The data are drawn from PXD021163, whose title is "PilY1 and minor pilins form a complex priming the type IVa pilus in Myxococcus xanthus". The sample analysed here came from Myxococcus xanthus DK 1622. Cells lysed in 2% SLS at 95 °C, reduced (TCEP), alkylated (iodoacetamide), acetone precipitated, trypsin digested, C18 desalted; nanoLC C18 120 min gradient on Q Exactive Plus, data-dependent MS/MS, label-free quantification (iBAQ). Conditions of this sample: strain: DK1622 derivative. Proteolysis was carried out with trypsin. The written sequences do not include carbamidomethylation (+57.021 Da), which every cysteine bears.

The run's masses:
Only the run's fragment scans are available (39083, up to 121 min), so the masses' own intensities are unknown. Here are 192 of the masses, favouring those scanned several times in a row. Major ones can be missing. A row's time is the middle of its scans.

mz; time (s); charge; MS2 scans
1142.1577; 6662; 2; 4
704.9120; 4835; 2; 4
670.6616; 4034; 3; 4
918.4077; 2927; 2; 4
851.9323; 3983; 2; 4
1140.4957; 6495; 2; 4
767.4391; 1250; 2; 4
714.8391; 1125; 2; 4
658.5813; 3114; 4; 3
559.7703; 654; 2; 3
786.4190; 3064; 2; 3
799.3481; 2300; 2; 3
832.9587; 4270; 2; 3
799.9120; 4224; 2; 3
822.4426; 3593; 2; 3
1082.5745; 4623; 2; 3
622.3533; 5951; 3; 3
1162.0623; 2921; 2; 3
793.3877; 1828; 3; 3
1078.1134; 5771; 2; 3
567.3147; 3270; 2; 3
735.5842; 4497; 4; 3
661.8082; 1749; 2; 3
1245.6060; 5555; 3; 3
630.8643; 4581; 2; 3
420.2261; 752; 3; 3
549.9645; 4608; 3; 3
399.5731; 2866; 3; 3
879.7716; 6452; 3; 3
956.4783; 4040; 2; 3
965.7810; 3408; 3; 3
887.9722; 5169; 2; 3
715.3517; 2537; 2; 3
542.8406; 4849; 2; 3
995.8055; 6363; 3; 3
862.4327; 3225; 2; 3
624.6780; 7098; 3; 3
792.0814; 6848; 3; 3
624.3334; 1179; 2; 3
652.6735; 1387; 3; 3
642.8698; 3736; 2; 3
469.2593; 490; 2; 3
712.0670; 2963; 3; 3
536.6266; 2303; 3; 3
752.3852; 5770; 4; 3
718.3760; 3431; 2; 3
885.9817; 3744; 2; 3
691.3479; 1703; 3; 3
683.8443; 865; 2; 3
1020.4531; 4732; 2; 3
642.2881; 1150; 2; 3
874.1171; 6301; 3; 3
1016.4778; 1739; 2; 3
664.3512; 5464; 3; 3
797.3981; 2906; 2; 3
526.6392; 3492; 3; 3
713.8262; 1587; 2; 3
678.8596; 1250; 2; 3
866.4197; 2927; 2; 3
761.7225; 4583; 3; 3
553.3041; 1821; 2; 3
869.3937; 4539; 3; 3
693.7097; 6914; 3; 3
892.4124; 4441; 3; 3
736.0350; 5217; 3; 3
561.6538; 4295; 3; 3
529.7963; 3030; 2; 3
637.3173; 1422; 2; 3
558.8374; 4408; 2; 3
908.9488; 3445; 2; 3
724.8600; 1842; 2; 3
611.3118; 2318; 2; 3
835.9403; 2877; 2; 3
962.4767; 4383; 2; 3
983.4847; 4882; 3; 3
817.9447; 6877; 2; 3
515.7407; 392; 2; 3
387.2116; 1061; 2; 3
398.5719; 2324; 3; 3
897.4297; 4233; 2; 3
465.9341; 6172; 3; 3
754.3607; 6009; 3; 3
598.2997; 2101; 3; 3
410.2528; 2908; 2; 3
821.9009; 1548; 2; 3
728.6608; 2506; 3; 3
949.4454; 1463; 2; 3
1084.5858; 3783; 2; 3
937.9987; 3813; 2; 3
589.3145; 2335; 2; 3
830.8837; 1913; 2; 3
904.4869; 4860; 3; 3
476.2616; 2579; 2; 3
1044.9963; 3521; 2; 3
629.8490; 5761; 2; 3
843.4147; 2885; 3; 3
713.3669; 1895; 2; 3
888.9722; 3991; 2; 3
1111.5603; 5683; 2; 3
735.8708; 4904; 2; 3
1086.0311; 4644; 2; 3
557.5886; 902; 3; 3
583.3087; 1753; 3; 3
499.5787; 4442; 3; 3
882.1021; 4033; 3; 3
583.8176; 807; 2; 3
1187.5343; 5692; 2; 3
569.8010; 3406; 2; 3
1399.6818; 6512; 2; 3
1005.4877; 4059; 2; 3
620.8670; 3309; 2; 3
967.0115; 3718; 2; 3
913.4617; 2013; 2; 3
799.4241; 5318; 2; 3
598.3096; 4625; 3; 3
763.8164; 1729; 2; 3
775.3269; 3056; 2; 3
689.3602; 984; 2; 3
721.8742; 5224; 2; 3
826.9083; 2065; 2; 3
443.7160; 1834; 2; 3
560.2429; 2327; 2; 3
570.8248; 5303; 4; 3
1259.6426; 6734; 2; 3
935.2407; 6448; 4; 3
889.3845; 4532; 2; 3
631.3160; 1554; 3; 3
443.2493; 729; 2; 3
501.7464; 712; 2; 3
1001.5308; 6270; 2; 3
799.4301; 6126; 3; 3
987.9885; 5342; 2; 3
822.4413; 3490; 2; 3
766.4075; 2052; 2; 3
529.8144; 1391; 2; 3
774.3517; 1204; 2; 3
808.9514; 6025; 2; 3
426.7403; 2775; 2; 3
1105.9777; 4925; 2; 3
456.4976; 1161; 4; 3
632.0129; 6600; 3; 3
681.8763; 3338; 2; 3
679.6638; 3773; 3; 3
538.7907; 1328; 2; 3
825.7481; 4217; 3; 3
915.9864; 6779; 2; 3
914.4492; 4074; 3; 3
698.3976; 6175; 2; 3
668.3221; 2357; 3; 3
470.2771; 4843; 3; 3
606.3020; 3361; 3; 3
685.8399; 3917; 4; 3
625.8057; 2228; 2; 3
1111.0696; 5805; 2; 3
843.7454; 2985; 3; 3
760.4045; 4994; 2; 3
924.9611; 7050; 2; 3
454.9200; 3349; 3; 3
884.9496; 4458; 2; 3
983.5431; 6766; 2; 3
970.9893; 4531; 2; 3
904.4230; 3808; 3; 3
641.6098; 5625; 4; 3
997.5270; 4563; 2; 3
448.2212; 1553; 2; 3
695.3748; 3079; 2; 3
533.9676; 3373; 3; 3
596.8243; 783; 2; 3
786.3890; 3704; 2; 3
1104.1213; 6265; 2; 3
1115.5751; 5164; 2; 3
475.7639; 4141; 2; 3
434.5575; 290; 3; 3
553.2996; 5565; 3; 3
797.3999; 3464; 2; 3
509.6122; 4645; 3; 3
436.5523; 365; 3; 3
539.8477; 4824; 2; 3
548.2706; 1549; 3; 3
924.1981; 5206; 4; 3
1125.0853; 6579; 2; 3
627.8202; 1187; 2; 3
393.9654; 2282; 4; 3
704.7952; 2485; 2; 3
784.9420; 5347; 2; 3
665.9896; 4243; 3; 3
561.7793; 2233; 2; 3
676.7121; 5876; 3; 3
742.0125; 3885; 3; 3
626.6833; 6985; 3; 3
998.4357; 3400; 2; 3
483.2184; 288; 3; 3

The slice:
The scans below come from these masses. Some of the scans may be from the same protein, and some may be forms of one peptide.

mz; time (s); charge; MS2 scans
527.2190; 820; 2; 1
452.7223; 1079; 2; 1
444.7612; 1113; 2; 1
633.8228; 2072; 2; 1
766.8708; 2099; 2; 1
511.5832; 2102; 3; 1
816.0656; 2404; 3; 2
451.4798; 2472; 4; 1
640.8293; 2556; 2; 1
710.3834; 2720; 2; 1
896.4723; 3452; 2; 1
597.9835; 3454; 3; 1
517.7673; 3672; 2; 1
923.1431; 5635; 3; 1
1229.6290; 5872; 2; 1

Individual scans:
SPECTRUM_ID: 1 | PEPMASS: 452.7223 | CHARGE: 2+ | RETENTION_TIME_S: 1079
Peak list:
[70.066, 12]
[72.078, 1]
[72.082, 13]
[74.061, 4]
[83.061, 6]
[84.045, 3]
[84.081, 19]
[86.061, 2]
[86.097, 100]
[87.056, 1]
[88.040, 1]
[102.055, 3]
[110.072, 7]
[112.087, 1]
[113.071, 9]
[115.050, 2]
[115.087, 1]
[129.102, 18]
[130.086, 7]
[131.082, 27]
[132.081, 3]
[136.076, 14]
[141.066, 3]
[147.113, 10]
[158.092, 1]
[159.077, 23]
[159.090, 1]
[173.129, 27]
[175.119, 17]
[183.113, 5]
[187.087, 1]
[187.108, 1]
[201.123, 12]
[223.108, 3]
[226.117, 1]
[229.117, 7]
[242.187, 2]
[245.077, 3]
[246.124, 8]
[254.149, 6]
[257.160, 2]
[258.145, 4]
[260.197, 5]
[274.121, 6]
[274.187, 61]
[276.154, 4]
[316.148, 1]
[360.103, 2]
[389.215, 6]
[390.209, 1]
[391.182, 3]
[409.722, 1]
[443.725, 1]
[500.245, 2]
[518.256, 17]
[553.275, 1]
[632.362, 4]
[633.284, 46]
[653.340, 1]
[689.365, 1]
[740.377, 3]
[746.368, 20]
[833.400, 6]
Proposed sequence: ASLDEDVR, probability 99%
Protein: Peptidase MA-like domain-containing protein (MXAN_5875, Q1D011)
Ion assignments:
* 86.097 = Imm-L/I
* 274.187 = y2
* 633.284 = y5
* 131.082 = a2
* 173.129 = int. SL-28
* 159.077 = b2
* 746.368 = y6
* 175.119 = y1
* 518.256 = y4
* 72.082 = Imm-V
* 201.123 = int. SL
* 229.117 = int. LD
* 254.149 = b3-18
* 833.400 = y7
* 389.215 = y3
* 183.113 = int. SL-18
* 141.066 = b2-18
* 84.045 = Imm-E-18
* 245.077 = int. DE
* 102.055 = Imm-E
* 257.160 = y2-17
* 360.103 = int. DED
* 500.245 = y4-18
* 158.092 = y1-17
* 316.148 = int. SLD
* 112.087 = Imm-R-17
* 88.040 = Imm-D

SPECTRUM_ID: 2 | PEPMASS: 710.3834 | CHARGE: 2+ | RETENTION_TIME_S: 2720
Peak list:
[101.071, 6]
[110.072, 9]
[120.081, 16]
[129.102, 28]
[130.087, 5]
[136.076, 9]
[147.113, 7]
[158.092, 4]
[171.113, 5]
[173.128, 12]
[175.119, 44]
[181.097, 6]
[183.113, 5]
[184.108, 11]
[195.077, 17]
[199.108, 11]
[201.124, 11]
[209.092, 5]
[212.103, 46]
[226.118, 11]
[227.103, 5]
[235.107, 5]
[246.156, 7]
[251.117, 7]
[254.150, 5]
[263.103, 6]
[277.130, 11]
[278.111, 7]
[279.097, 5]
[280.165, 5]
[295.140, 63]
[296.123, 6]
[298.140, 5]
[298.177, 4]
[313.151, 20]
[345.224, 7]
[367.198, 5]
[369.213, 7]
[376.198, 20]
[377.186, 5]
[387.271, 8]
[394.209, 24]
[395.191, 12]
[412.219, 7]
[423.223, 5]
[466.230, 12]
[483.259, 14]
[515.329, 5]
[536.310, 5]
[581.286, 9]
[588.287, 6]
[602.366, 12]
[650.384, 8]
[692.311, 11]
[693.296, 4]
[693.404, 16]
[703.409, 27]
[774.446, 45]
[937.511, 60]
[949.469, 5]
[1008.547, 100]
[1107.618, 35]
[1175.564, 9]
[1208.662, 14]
Proposed sequence: NPTVAYATSAVAVR, probability 99%
Protein: Peptidase MA-like domain-containing protein (MXAN_5875, Q1D011)
Ion assignments:
* 1008.547 = y10
* 295.140 = b3-18
* 937.511 = y9
* 212.103 = b2
* 774.446 = y8
* 175.119 = y1
* 1107.618 = y11
* 703.409 = y7
* 394.209 = b4-18
* 313.151 = b3
* 195.077 = b2-17
* 1208.662 = y12
* 483.259 = b5
* 602.366 = y6
* 173.128 = int. TV-28
* 466.230 = b5-17
* 395.191 = b4-17
* 201.124 = int. TV
* 199.108 = int. PT
* 184.108 = a2
* 136.076 = Imm-Y
* 412.219 = b4
* 369.213 = int. PTVA
* 345.224 = y3
* 296.123 = b3-17
* 181.097 = int. PT-18
* 183.113 = int. TV-18
* 280.165 = int. PTV-18
* 171.113 = int. VA
* 235.107 = int. AY
* 515.329 = y5
* 298.177 = int. PTV
* 158.092 = y1-17

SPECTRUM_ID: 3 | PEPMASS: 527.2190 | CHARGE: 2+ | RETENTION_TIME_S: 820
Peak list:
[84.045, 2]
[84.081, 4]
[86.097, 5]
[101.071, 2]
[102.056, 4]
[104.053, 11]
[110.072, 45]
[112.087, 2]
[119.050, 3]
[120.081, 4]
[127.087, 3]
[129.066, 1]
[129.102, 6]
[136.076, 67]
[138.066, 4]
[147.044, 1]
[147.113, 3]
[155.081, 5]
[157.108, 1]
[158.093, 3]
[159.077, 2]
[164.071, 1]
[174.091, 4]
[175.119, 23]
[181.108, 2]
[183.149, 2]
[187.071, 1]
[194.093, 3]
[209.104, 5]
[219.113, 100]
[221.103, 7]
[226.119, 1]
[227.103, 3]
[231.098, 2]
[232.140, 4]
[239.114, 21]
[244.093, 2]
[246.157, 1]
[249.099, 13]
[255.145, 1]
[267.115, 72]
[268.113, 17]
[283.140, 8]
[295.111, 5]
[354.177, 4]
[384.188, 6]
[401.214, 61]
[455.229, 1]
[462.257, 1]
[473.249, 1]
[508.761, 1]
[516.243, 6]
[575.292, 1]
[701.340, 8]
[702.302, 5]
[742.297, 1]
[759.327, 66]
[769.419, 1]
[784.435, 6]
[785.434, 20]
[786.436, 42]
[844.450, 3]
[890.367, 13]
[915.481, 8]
Proposed sequence: YMGGEDPER, probability 99%
Protein: Peptidase MA-like domain-containing protein (MXAN_5875, Q1D011)
Ion assignments:
* 267.115 = a2
* 136.076 = Imm-Y
* 759.327 = y7
* 401.214 = y3
* 175.119 = y1
* 890.367 = y8
* 104.053 = Imm-M
* 516.243 = y4
* 384.188 = y3-17
* 295.111 = b2
* 702.302 = y6
* 102.056 = Imm-E
* 158.093 = y1-17
* 227.103 = int. PE
* 244.093 = int. GGE
* 112.087 = Imm-R-17
* 84.045 = Imm-E-18
* 159.077 = int. GE-28
* 742.297 = y7-17
* 157.108 = y1-18
* 187.071 = int. GE

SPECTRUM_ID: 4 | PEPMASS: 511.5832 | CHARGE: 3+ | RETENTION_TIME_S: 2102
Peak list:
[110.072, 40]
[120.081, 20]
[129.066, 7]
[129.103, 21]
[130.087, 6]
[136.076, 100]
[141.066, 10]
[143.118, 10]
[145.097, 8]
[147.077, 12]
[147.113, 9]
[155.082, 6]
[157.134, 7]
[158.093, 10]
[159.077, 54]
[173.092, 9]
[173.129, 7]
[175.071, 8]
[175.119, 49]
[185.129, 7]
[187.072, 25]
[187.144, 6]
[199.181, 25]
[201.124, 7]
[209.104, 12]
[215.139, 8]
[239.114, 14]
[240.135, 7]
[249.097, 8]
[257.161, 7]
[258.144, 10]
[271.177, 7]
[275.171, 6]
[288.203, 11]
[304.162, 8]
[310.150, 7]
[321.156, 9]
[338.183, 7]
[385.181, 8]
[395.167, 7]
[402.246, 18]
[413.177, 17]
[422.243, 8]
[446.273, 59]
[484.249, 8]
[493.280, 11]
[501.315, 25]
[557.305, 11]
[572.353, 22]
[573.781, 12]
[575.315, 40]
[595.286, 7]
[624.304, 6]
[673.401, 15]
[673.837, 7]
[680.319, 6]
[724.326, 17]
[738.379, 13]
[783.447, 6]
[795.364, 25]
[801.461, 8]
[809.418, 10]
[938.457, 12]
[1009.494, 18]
Proposed sequence: DAVTHAEAYEGTLR, probability 99%
Protein: GTP cyclohydrolase I (MXAN_2955, Q1D858)
Ion assignments:
* 136.076 = Imm-Y
* 446.273 = y4
* 159.077 = a2
* 175.119 = y1
* 575.315 = y5
* 110.072 = Imm-H
* 795.364 = b8
* 187.072 = b2
* 1009.494 = y9
* 724.326 = b7
* 239.114 = int. TH
* 738.379 = y6
* 573.781 = y10(2+)
* 938.457 = y8
* 209.104 = int. HA
* 288.203 = y2
* 557.305 = y5-18
* 158.093 = y1-17
* 809.418 = y7
* 258.144 = a3
* 215.139 = int. TL
* 201.124 = int. VT
* 595.286 = b6
* 338.183 = int. VTH
* 310.150 = int. THA
* 271.177 = y2-17
* 673.837 = y12(2+)
* 173.129 = int. VT-28
* 187.144 = int. TL-28
* 624.304 = y11(2+)

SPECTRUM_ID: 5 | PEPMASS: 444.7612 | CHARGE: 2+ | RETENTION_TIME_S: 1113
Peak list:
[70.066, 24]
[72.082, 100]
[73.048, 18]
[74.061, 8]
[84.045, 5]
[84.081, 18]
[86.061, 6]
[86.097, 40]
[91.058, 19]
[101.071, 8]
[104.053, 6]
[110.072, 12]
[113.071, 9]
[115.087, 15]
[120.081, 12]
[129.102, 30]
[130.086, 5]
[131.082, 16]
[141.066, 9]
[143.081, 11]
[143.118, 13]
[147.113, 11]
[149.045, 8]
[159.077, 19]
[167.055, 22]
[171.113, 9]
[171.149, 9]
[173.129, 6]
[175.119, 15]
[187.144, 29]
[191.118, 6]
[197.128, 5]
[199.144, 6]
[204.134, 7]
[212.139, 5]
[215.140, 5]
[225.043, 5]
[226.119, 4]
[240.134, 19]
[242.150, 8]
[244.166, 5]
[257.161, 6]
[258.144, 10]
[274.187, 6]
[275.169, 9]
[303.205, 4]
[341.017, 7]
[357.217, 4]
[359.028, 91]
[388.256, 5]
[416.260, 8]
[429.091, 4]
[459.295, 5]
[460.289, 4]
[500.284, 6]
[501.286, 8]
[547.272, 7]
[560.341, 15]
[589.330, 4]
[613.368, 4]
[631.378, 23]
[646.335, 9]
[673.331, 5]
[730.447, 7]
Proposed sequence: GTVATALQK, probability 99%
Protein: Peptidase MA-like domain-containing protein (MXAN_5875, Q1D011)
Ion assignments:
* 72.082 = Imm-V
* 86.097 = Imm-L/I
* 129.102 = y1-18
* 631.378 = y6
* 240.134 = b3-18
* 159.077 = b2
* 84.081 = Imm-K-17
* 131.082 = a2
* 560.341 = y5
* 147.113 = y1
* 258.144 = b3
* 141.066 = b2-18
* 275.169 = y2
* 74.061 = Imm-T
* 101.071 = Imm-Q
* 730.447 = y7
* 257.161 = y2-18
* 130.086 = y1-17
* 459.295 = y4
* 84.045 = Imm-Q-17
* 388.256 = y3
* 613.368 = y6-18
* 357.217 = y7-17(2+)

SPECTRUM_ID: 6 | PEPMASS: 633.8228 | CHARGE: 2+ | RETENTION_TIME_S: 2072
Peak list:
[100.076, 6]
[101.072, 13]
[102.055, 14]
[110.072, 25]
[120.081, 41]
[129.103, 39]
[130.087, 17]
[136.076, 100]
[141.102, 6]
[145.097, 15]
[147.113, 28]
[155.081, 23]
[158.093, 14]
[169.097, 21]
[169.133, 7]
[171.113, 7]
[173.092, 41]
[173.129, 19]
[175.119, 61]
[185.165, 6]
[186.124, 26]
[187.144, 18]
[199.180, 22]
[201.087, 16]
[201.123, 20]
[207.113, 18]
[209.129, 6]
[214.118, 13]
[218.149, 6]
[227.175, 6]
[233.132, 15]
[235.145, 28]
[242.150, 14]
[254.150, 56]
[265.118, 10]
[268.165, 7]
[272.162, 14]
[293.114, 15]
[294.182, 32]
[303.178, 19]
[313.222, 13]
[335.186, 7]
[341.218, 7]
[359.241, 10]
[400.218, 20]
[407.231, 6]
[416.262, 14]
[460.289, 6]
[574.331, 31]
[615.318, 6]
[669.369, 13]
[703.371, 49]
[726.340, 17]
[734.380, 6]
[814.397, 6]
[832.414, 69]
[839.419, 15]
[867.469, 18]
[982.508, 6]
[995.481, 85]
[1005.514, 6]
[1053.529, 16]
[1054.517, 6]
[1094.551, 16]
Proposed sequence: ATVYEESAGALR, probability 99%
Protein: Peptidase MA-like domain-containing protein (MXAN_5875, Q1D011)
Ion assignments:
* 136.076 = Imm-Y
* 995.481 = y9
* 832.414 = y8
* 175.119 = y1
* 254.150 = b3-18
* 703.371 = y7
* 173.092 = b2
* 574.331 = y6
* 155.081 = b2-18
* 201.123 = int. TV
* 173.129 = int. TV-28
* 1094.551 = y10
* 293.114 = int. YE
* 145.097 = a2
* 272.162 = b3
* 416.262 = y4
* 158.093 = y1-17
* 102.055 = Imm-E
* 242.150 = int. GAL
* 265.118 = int. YE-28
* 359.241 = y3
* 814.397 = y8-18

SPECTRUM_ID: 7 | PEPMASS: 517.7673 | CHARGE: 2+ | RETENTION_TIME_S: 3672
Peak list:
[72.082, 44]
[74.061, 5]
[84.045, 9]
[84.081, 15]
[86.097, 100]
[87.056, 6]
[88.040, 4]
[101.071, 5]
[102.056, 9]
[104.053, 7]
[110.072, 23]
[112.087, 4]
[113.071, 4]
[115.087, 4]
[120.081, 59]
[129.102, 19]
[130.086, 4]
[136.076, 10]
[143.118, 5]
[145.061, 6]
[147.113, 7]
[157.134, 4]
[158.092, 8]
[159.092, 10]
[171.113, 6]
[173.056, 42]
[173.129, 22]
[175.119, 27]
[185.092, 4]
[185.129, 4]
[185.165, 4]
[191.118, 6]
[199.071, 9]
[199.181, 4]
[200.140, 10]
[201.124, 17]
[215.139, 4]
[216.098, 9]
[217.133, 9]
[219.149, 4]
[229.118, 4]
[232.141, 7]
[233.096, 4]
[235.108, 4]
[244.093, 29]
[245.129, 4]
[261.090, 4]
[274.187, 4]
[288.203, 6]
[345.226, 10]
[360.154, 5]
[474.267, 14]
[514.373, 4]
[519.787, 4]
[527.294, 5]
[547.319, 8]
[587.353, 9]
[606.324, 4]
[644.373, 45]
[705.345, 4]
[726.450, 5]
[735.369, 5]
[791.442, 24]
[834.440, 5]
Proposed sequence: DGAFGLELGR, probability 99%
Protein: Peptidase MA-like domain-containing protein (MXAN_5875, Q1D011)
Ion assignments:
* 86.097 = Imm-L/I
* 120.081 = Imm-F
* 644.373 = y6
* 173.056 = b2
* 244.093 = b3
* 175.119 = y1
* 791.442 = y7
* 474.267 = y4
* 345.226 = y3
* 587.353 = y5
* 102.056 = Imm-E
* 216.098 = a3
* 84.045 = Imm-E-18
* 158.092 = y1-17
* 232.141 = y2
* 145.061 = a2
* 171.113 = int. GL
* 143.118 = int. GL-28
* 88.040 = a1
* 112.087 = Imm-R-17

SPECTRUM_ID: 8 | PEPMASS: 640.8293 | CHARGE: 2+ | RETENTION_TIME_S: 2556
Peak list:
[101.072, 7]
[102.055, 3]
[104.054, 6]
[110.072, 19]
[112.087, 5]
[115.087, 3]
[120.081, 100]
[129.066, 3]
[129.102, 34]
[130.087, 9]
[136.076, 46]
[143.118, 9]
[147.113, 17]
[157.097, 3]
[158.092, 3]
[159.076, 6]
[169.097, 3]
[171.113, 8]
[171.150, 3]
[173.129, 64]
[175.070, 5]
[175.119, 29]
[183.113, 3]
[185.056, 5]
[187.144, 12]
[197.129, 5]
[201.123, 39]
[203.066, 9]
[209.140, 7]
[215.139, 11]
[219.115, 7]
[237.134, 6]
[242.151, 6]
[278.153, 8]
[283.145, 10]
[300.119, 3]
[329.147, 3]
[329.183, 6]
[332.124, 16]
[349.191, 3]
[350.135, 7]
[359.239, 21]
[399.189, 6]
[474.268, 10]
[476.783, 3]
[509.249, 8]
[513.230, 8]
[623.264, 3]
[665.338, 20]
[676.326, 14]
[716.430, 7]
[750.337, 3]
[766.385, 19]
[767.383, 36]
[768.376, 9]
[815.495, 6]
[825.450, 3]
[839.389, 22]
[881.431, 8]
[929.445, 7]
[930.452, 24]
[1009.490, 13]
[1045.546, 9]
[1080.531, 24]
Proposed sequence: TVAGLYSDN[Deamidated]AIR, probability 99%
Protein: Peptidase MA-like domain-containing protein (MXAN_5875, Q1D011)
Ion assignments:
* 173.129 = a2
* 136.076 = Imm-Y
* 201.123 = b2
* 175.119 = y1
* 1080.531 = y10
* 839.389 = y7
* 359.239 = y3
* 676.326 = y6
* 1009.490 = y9
* 474.268 = y4
* 329.183 = b4
* 242.151 = int. AGL
* 112.087 = Imm-R-17
* 158.092 = y1-17
* 183.113 = b2-18

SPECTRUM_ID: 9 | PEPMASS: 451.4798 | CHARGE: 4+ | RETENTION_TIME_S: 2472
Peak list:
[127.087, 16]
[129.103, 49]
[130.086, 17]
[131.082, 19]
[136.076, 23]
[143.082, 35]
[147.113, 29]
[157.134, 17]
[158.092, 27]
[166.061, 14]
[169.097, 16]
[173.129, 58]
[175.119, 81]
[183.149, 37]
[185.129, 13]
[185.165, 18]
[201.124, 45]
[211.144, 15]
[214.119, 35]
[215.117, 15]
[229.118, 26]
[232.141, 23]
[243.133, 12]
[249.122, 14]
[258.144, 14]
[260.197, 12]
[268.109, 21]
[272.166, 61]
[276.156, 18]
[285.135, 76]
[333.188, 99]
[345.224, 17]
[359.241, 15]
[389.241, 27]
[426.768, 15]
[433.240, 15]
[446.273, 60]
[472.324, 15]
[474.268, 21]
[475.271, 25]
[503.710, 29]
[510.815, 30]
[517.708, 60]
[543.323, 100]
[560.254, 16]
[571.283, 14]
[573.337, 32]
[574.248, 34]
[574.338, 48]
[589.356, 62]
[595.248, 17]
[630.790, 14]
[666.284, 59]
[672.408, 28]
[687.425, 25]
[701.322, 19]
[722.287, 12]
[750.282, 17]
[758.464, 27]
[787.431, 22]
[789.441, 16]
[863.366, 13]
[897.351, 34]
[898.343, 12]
Proposed sequence: FHSMCPHHLLPLTGR, probability 99%
Protein: GTP cyclohydrolase I (MXAN_2955, Q1D858)
Ion assignments:
* 543.323 = y5
* 333.188 = y3
* 175.119 = y1
* 285.135 = b2
* 272.166 = y5(2+)
* 517.708 = b8(2+)
* 446.273 = y4
* 897.351 = b7
* 574.248 = b9(2+)
* 158.092 = y1-17
* 232.141 = y2
* 215.117 = y2-17
* 630.790 = b10(2+)
Likely also present: GVHDADAVSILEK (3+), giving y1 147.113, y2 276.156, y3 389.241, y5 589.356, b6 595.248, b7 666.284

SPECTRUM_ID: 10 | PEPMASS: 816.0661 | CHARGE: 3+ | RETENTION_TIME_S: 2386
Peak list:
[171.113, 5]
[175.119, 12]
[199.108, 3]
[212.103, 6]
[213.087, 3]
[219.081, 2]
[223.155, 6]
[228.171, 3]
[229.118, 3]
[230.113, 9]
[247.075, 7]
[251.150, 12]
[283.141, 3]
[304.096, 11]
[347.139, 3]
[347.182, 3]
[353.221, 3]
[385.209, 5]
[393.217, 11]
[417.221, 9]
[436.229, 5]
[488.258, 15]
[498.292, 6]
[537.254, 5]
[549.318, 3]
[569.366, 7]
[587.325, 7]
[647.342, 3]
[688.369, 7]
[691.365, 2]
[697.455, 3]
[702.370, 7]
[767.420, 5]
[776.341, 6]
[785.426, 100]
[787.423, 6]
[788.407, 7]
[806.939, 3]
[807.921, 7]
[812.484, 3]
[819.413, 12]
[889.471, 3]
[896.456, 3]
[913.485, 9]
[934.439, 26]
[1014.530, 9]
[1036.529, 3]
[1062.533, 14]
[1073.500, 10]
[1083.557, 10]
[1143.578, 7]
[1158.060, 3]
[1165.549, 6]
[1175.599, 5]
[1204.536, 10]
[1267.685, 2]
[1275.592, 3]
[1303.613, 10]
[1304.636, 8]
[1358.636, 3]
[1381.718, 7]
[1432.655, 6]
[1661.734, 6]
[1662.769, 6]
Proposed sequence: MN[Deamidated]GATSGRPTVMVETQPTVAGQGR, probability 98%
Protein: Peptidase MA-like domain-containing protein (MXAN_5875, Q1D011)
Ion assignments:
* 785.426 = y8
* 488.258 = y5
* 175.119 = y1
* 393.217 = y8(2+)
* 304.096 = b3
* 1073.500 = b11
* 1204.536 = b12
* 1303.613 = b13
* 913.485 = y9
* 417.221 = y4
* 1014.530 = y10
* 230.113 = int. TQ
* 1143.578 = y11
* 688.369 = y7
* 587.325 = y6
* 247.075 = b2
* 212.103 = int. TQ-18
* 776.341 = b8
* 1432.655 = b14
* 537.254 = b11(2+)
* 767.420 = y8-18
* 171.113 = int. VA
* 229.118 = int. VE
* 1036.529 = y20(2+)
* 199.108 = int. PT
* 896.456 = y9-17
* 219.081 = a2

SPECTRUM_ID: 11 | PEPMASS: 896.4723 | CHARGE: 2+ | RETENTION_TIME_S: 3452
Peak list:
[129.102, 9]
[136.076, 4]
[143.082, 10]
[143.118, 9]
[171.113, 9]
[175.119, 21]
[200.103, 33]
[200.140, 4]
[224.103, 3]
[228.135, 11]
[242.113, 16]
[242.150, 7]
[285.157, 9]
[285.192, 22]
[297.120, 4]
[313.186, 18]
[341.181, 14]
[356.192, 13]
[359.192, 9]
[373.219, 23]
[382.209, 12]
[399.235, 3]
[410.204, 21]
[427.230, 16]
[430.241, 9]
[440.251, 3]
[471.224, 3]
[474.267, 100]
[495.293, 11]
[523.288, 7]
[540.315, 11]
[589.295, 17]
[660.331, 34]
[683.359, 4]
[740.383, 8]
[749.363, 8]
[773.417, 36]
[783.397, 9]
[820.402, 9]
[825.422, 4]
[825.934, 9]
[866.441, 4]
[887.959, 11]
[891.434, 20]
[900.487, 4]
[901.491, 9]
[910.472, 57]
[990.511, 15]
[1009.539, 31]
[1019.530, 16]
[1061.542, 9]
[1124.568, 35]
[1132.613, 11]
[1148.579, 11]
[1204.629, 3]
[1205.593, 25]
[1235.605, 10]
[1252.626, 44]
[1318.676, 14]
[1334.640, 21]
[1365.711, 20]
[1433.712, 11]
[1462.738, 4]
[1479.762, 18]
Proposed sequence: AAGLNLQDVHLADTPTR, probability 99%
Protein: GTP cyclohydrolase I (MXAN_2955, Q1D858)
Ion assignments:
* 474.267 = y4
* 910.472 = y8
* 1252.626 = y11
* 773.417 = y7
* 1124.568 = y10
* 660.331 = y6
* 200.103 = b3
* 1009.539 = y9
* 373.219 = y3
* 285.192 = a4
* 410.204 = b5-17
* 175.119 = y1
* 1365.711 = y12
* 1479.762 = y13
* 313.186 = b4
* 589.295 = y5
* 427.230 = b5
* 1019.530 = b10
* 1318.676 = b13
* 356.192 = y3-17
* 228.135 = int. LN
* 540.315 = b6
* 1132.613 = b11
* 887.959 = p-17(2+)
* 1235.605 = y11-17
* 143.082 = b2
* 285.157 = int. GLN
* 143.118 = int. GL-28
* 171.113 = int. GL
* 783.397 = b8
* 740.383 = y13(2+)
* 523.288 = b6-17
* 242.150 = int. LQ
* 1462.738 = y13-17
* 683.359 = y12(2+)
* 200.140 = int. LN-28
* 399.235 = a5

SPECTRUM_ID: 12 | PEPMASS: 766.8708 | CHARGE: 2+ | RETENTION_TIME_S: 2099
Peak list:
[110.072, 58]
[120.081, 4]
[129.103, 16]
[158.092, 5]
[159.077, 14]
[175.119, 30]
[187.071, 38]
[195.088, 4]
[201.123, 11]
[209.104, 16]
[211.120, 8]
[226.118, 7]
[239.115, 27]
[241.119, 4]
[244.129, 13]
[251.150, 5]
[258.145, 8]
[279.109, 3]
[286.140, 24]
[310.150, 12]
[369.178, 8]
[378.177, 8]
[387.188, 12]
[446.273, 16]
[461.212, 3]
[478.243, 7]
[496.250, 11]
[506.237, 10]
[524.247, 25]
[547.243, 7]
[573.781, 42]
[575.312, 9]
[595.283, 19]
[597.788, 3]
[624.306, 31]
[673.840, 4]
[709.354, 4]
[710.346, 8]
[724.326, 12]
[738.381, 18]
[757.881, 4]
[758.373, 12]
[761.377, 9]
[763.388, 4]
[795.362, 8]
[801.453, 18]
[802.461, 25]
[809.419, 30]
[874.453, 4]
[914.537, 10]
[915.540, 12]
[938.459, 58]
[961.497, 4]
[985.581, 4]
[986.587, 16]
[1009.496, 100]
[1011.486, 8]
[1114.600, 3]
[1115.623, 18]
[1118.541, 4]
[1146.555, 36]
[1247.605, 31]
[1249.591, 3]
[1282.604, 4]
The same neutral mass as scan 4, in a different charge state and at about the same time. Shared peaks include that scan's y5, y6, y7, y8, y9, y10(2+), y11(2+) and y12(2+).
Proposed sequence: DAVTHAEAYEGTLR, probability 99%
Protein: GTP cyclohydrolase I (MXAN_2955, Q1D858)
Ion assignments:
* 1009.496 = y9
* 938.459 = y8
* 110.072 = Imm-H
* 573.781 = y10(2+)
* 187.071 = b2
* 1146.555 = y10
* 624.306 = y11(2+)
* 1247.605 = y11
* 175.119 = y1
* 809.419 = y7
* 239.115 = int. TH
* 524.247 = b5
* 286.140 = b3
* 595.283 = b6
* 738.381 = y6
* 209.104 = int. HA
* 446.273 = y4
* 159.077 = a2
* 387.188 = b4
* 724.326 = b7
* 310.150 = int. THA
* 496.250 = y9-18(2+)
* 201.123 = int. VT
* 506.237 = b5-18
* 575.312 = y5
* 211.120 = int. TH-28
* 795.362 = b8
* 258.145 = a3
* 369.178 = b4-18
* 158.092 = y1-17
* 709.354 = y13(2+)
* 673.840 = y12(2+)

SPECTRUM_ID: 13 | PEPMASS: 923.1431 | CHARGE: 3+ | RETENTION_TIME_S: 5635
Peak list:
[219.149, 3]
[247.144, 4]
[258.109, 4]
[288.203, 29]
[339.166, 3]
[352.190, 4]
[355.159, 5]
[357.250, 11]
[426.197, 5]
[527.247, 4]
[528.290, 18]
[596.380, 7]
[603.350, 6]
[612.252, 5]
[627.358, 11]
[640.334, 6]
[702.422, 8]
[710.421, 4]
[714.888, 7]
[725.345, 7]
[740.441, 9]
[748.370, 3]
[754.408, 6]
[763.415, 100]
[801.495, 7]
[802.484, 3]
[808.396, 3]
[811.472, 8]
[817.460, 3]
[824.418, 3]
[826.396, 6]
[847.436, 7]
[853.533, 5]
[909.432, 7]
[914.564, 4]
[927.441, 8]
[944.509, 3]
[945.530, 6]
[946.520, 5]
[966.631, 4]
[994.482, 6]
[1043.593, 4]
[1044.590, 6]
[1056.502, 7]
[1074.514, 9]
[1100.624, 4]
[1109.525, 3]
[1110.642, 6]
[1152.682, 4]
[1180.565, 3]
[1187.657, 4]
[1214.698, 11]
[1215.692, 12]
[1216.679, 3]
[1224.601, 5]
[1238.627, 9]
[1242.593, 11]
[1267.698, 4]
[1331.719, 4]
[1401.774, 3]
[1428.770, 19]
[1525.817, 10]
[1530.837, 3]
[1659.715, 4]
Proposed sequence: TPEQALGETFPAPPGSSGELVVVTDLR, probability 99%
Protein: GTP cyclohydrolase I (MXAN_2955, Q1D858)
Ion assignments:
* 763.415 = y15(2+)
* 288.203 = y2
* 1428.770 = y14
* 1242.593 = b12
* 1525.817 = y15
* 1074.514 = b10
* 702.422 = y6
* 927.441 = b9
* 714.888 = y14(2+)
* 909.432 = b9-18
* 1056.502 = b10-18
* 801.495 = y7
* 826.396 = b8
* 754.408 = y15-18(2+)
* 603.350 = y5
* 640.334 = b6
* 426.197 = int. PEQA
* 355.159 = int. PEQ
* 1224.601 = b12-18
* 1100.624 = y10
* 1043.593 = y9
* 1187.657 = y11
* 1331.719 = y13
* 527.247 = b5
* 914.564 = y8
* 258.109 = int. EQ
* 339.166 = int. PPGS
* 808.396 = b8-18

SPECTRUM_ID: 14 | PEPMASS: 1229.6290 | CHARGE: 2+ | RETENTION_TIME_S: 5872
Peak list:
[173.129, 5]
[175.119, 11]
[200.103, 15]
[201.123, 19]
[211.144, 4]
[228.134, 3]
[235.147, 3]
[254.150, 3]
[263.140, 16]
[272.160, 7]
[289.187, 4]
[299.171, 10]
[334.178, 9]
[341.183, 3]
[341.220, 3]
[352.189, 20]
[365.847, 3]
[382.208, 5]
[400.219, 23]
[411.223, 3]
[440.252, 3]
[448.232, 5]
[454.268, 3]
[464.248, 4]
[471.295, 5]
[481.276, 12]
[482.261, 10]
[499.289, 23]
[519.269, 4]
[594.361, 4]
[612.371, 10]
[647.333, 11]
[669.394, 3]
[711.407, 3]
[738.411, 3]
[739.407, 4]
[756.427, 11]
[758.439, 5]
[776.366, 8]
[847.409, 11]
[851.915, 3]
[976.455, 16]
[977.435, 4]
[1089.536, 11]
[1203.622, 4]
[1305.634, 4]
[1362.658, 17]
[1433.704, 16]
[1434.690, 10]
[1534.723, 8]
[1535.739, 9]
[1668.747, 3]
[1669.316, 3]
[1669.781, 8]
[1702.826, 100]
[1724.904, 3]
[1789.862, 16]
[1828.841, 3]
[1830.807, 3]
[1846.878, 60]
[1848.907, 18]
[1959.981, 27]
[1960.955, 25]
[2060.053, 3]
Proposed sequence: SLAQVLGSPATACIIEAEQACLR, probability 99%
Protein: GTP cyclohydrolase I (MXAN_2955, Q1D858)
Ion assignments:
* 1702.826 = y15
* 1846.878 = y17
* 1959.981 = y18
* 499.289 = b5
* 400.219 = b4
* 201.123 = b2
* 1362.658 = y11
* 976.455 = y8
* 1433.704 = y12
* 1789.862 = y16
* 200.103 = int. AQ
* 481.276 = b5-18
* 647.333 = y5
* 1089.536 = y9
* 175.119 = y1
* 847.409 = y7
* 756.427 = b8
* 482.261 = b5-17
* 612.371 = b6
* 299.171 = int. AQV
* 1535.739 = y13 iso1
* 1534.723 = y13
* 776.366 = y6
* 272.160 = b3
* 448.232 = y3
* 382.208 = b4-18
* 471.295 = a5
* 173.129 = a2
* 519.269 = y4
* 594.361 = b6-18
* 739.407 = b8-17
* 341.220 = int. QVL
* 738.411 = b8-18
* 669.394 = b7
* 228.134 = int. QV
* 851.915 = y15(2+)
* 254.150 = b3-18
* 341.183 = int. PATA

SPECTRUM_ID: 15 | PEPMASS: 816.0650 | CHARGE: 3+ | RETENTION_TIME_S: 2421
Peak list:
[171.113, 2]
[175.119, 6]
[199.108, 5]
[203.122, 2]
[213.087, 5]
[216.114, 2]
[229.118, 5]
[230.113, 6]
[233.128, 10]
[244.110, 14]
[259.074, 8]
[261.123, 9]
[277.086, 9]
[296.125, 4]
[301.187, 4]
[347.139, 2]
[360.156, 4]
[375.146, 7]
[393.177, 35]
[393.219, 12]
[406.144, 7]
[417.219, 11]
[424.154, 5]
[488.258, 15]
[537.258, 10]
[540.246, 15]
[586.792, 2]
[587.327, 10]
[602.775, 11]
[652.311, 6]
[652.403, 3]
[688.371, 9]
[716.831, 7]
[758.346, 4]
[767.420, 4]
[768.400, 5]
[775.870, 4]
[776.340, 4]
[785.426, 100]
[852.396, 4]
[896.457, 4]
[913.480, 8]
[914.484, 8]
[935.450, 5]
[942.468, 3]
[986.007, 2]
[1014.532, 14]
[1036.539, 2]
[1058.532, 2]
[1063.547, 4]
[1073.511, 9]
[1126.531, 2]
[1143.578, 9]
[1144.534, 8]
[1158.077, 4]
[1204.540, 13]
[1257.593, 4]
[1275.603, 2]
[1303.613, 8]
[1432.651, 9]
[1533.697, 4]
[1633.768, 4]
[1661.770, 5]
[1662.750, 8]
The same precursor as scan 10. Shared peaks include scan 10's y6, y7, y8, y8(2+), y9, y10, y11 and y20(2+).
Proposed sequence: MN[Deamidated]GATSGRPTVMVETQPTVAGQGR, probability 95%
Protein: Peptidase MA-like domain-containing protein (MXAN_5875, Q1D011)
Ion assignments:
* 785.426 = y8
* 488.258 = y5
* 1014.532 = y10
* 1204.540 = b12
* 393.219 = y8(2+)
* 602.775 = b12(2+)
* 417.219 = y4
* 587.327 = y6
* 537.258 = b11(2+)
* 1432.651 = b14
* 688.371 = y7
* 1143.578 = y11
* 1073.511 = b11
* 914.484 = y9 iso1
* 913.480 = y9
* 1303.613 = b13
* 716.831 = b14(2+)
* 230.113 = int. TQ
* 652.311 = b13(2+)
* 175.119 = y1
* 1661.770 = b16
* 768.400 = y8-17
* 199.108 = int. PT
* 229.118 = int. VE
* 1063.547 = y21-17(2+)
* 896.457 = y9-17
* 1158.077 = y23(2+)
* 1533.697 = b15
* 360.156 = int. MVE
* 767.420 = y8-18
* 776.340 = b8
* 1633.768 = a16
* 758.346 = b15-18(2+)
* 171.113 = int. VA
* 986.007 = y19(2+)
* 1126.531 = y11-17
* 1036.539 = y20(2+)

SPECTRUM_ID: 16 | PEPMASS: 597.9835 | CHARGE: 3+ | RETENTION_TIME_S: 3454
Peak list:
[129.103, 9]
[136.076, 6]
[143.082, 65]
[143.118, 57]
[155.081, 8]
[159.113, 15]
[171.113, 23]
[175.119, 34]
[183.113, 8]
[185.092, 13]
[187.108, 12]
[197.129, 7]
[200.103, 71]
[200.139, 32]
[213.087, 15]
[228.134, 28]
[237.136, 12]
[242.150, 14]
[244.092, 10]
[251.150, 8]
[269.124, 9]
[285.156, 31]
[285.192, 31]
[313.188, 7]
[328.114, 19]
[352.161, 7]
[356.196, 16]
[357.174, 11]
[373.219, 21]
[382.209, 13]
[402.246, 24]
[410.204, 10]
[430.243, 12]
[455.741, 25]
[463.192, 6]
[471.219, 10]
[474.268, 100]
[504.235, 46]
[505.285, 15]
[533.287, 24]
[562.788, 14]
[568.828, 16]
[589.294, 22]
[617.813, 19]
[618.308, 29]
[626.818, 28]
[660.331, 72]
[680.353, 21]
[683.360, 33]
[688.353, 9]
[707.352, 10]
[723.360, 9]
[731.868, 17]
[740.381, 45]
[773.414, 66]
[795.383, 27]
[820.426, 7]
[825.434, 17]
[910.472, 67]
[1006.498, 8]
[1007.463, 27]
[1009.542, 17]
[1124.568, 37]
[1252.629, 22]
Same neutral mass as scan 11, in a different charge state and at about the same time. The peaks in common include scan 11's y6, y7, y8, y9, y10, y11, y12(2+) and y13(2+).
Proposed sequence: AAGLNLQDVHLADTPTR, probability 99%
Protein: GTP cyclohydrolase I (MXAN_2955, Q1D858)
Ion assignments:
* 474.268 = y4
* 660.331 = y6
* 200.103 = b3
* 910.472 = y8
* 773.414 = y7
* 143.082 = b2
* 143.118 = int. GL-28
* 740.381 = y13(2+)
* 1124.568 = y10
* 175.119 = y1
* 683.360 = y12(2+)
* 200.139 = int. LN-28
* 285.192 = a4
* 285.156 = int. GLN
* 618.308 = y11-17(2+)
* 228.134 = int. LN
* 626.818 = y11(2+)
* 455.741 = y8(2+)
* 171.113 = int. GL
* 589.294 = y5
* 1252.629 = y11
* 373.219 = y3
* 617.813 = y11-18(2+)
* 825.434 = y15(2+)
* 1009.542 = y9
* 731.868 = y13-17(2+)
* 356.196 = y3-17
* 562.788 = y10(2+)
* 242.150 = int. LQ
* 237.136 = int. VH
* 357.174 = int. LQD
* 244.092 = int. QD
* 471.219 = int. NLQD
* 410.204 = b5-17
* 251.150 = int. HL
* 313.188 = b4
* 352.161 = int. DVH

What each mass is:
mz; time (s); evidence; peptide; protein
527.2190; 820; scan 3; YMGGEDPER; Peptidase MA-like domain-containing protein (Q1D011)
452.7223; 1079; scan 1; ASLDEDVR; Peptidase MA-like domain-containing protein (Q1D011)
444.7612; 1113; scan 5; GTVATALQK; Peptidase MA-like domain-containing protein (Q1D011)
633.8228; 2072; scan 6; ATVYEESAGALR; Peptidase MA-like domain-containing protein (Q1D011)
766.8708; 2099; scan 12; DAVTHAEAYEGTLR; GTP cyclohydrolase I (Q1D858)
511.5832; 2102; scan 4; DAVTHAEAYEGTLR; GTP cyclohydrolase I (Q1D858)
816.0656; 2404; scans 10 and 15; MN[Deamidated]GATSGRPTVMVETQPTVAGQGR; Peptidase MA-like domain-containing protein (Q1D011)
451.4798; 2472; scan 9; FHSMCPHHLLPLTGR; GTP cyclohydrolase I (Q1D858)
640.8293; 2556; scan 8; TVAGLYSDN[Deamidated]AIR; Peptidase MA-like domain-containing protein (Q1D011)
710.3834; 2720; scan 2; NPTVAYATSAVAVR; Peptidase MA-like domain-containing protein (Q1D011)
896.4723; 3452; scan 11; AAGLNLQDVHLADTPTR; GTP cyclohydrolase I (Q1D858)
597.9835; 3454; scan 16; AAGLNLQDVHLADTPTR; GTP cyclohydrolase I (Q1D858)
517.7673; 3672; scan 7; DGAFGLELGR; Peptidase MA-like domain-containing protein (Q1D011)
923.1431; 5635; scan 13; TPEQALGETFPAPPGSSGELVVVTDLR; GTP cyclohydrolase I (Q1D858)
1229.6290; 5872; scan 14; SLAQVLGSPATACIIEAEQACLR; GTP cyclohydrolase I (Q1D858)

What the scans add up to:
- Scans 1, 2, 3, 5, 6, 7, 8, 10 and 15: 8 peptides of Peptidase MA-like domain-containing protein (MXAN_5875, Q1D011). These scans cover residues 60-68, 88-99, 128-137, 193-216, 308-319, 370-378, 409-422 and 459-466 of its 470 residues.
- Scans 4, 9, 11, 12, 13, 14 and 16: 5 peptides of GTP cyclohydrolase I (MXAN_2955, Q1D858). These scans cover residues 11-27, 43-84, 125-147 and 155-168 of its 185 residues.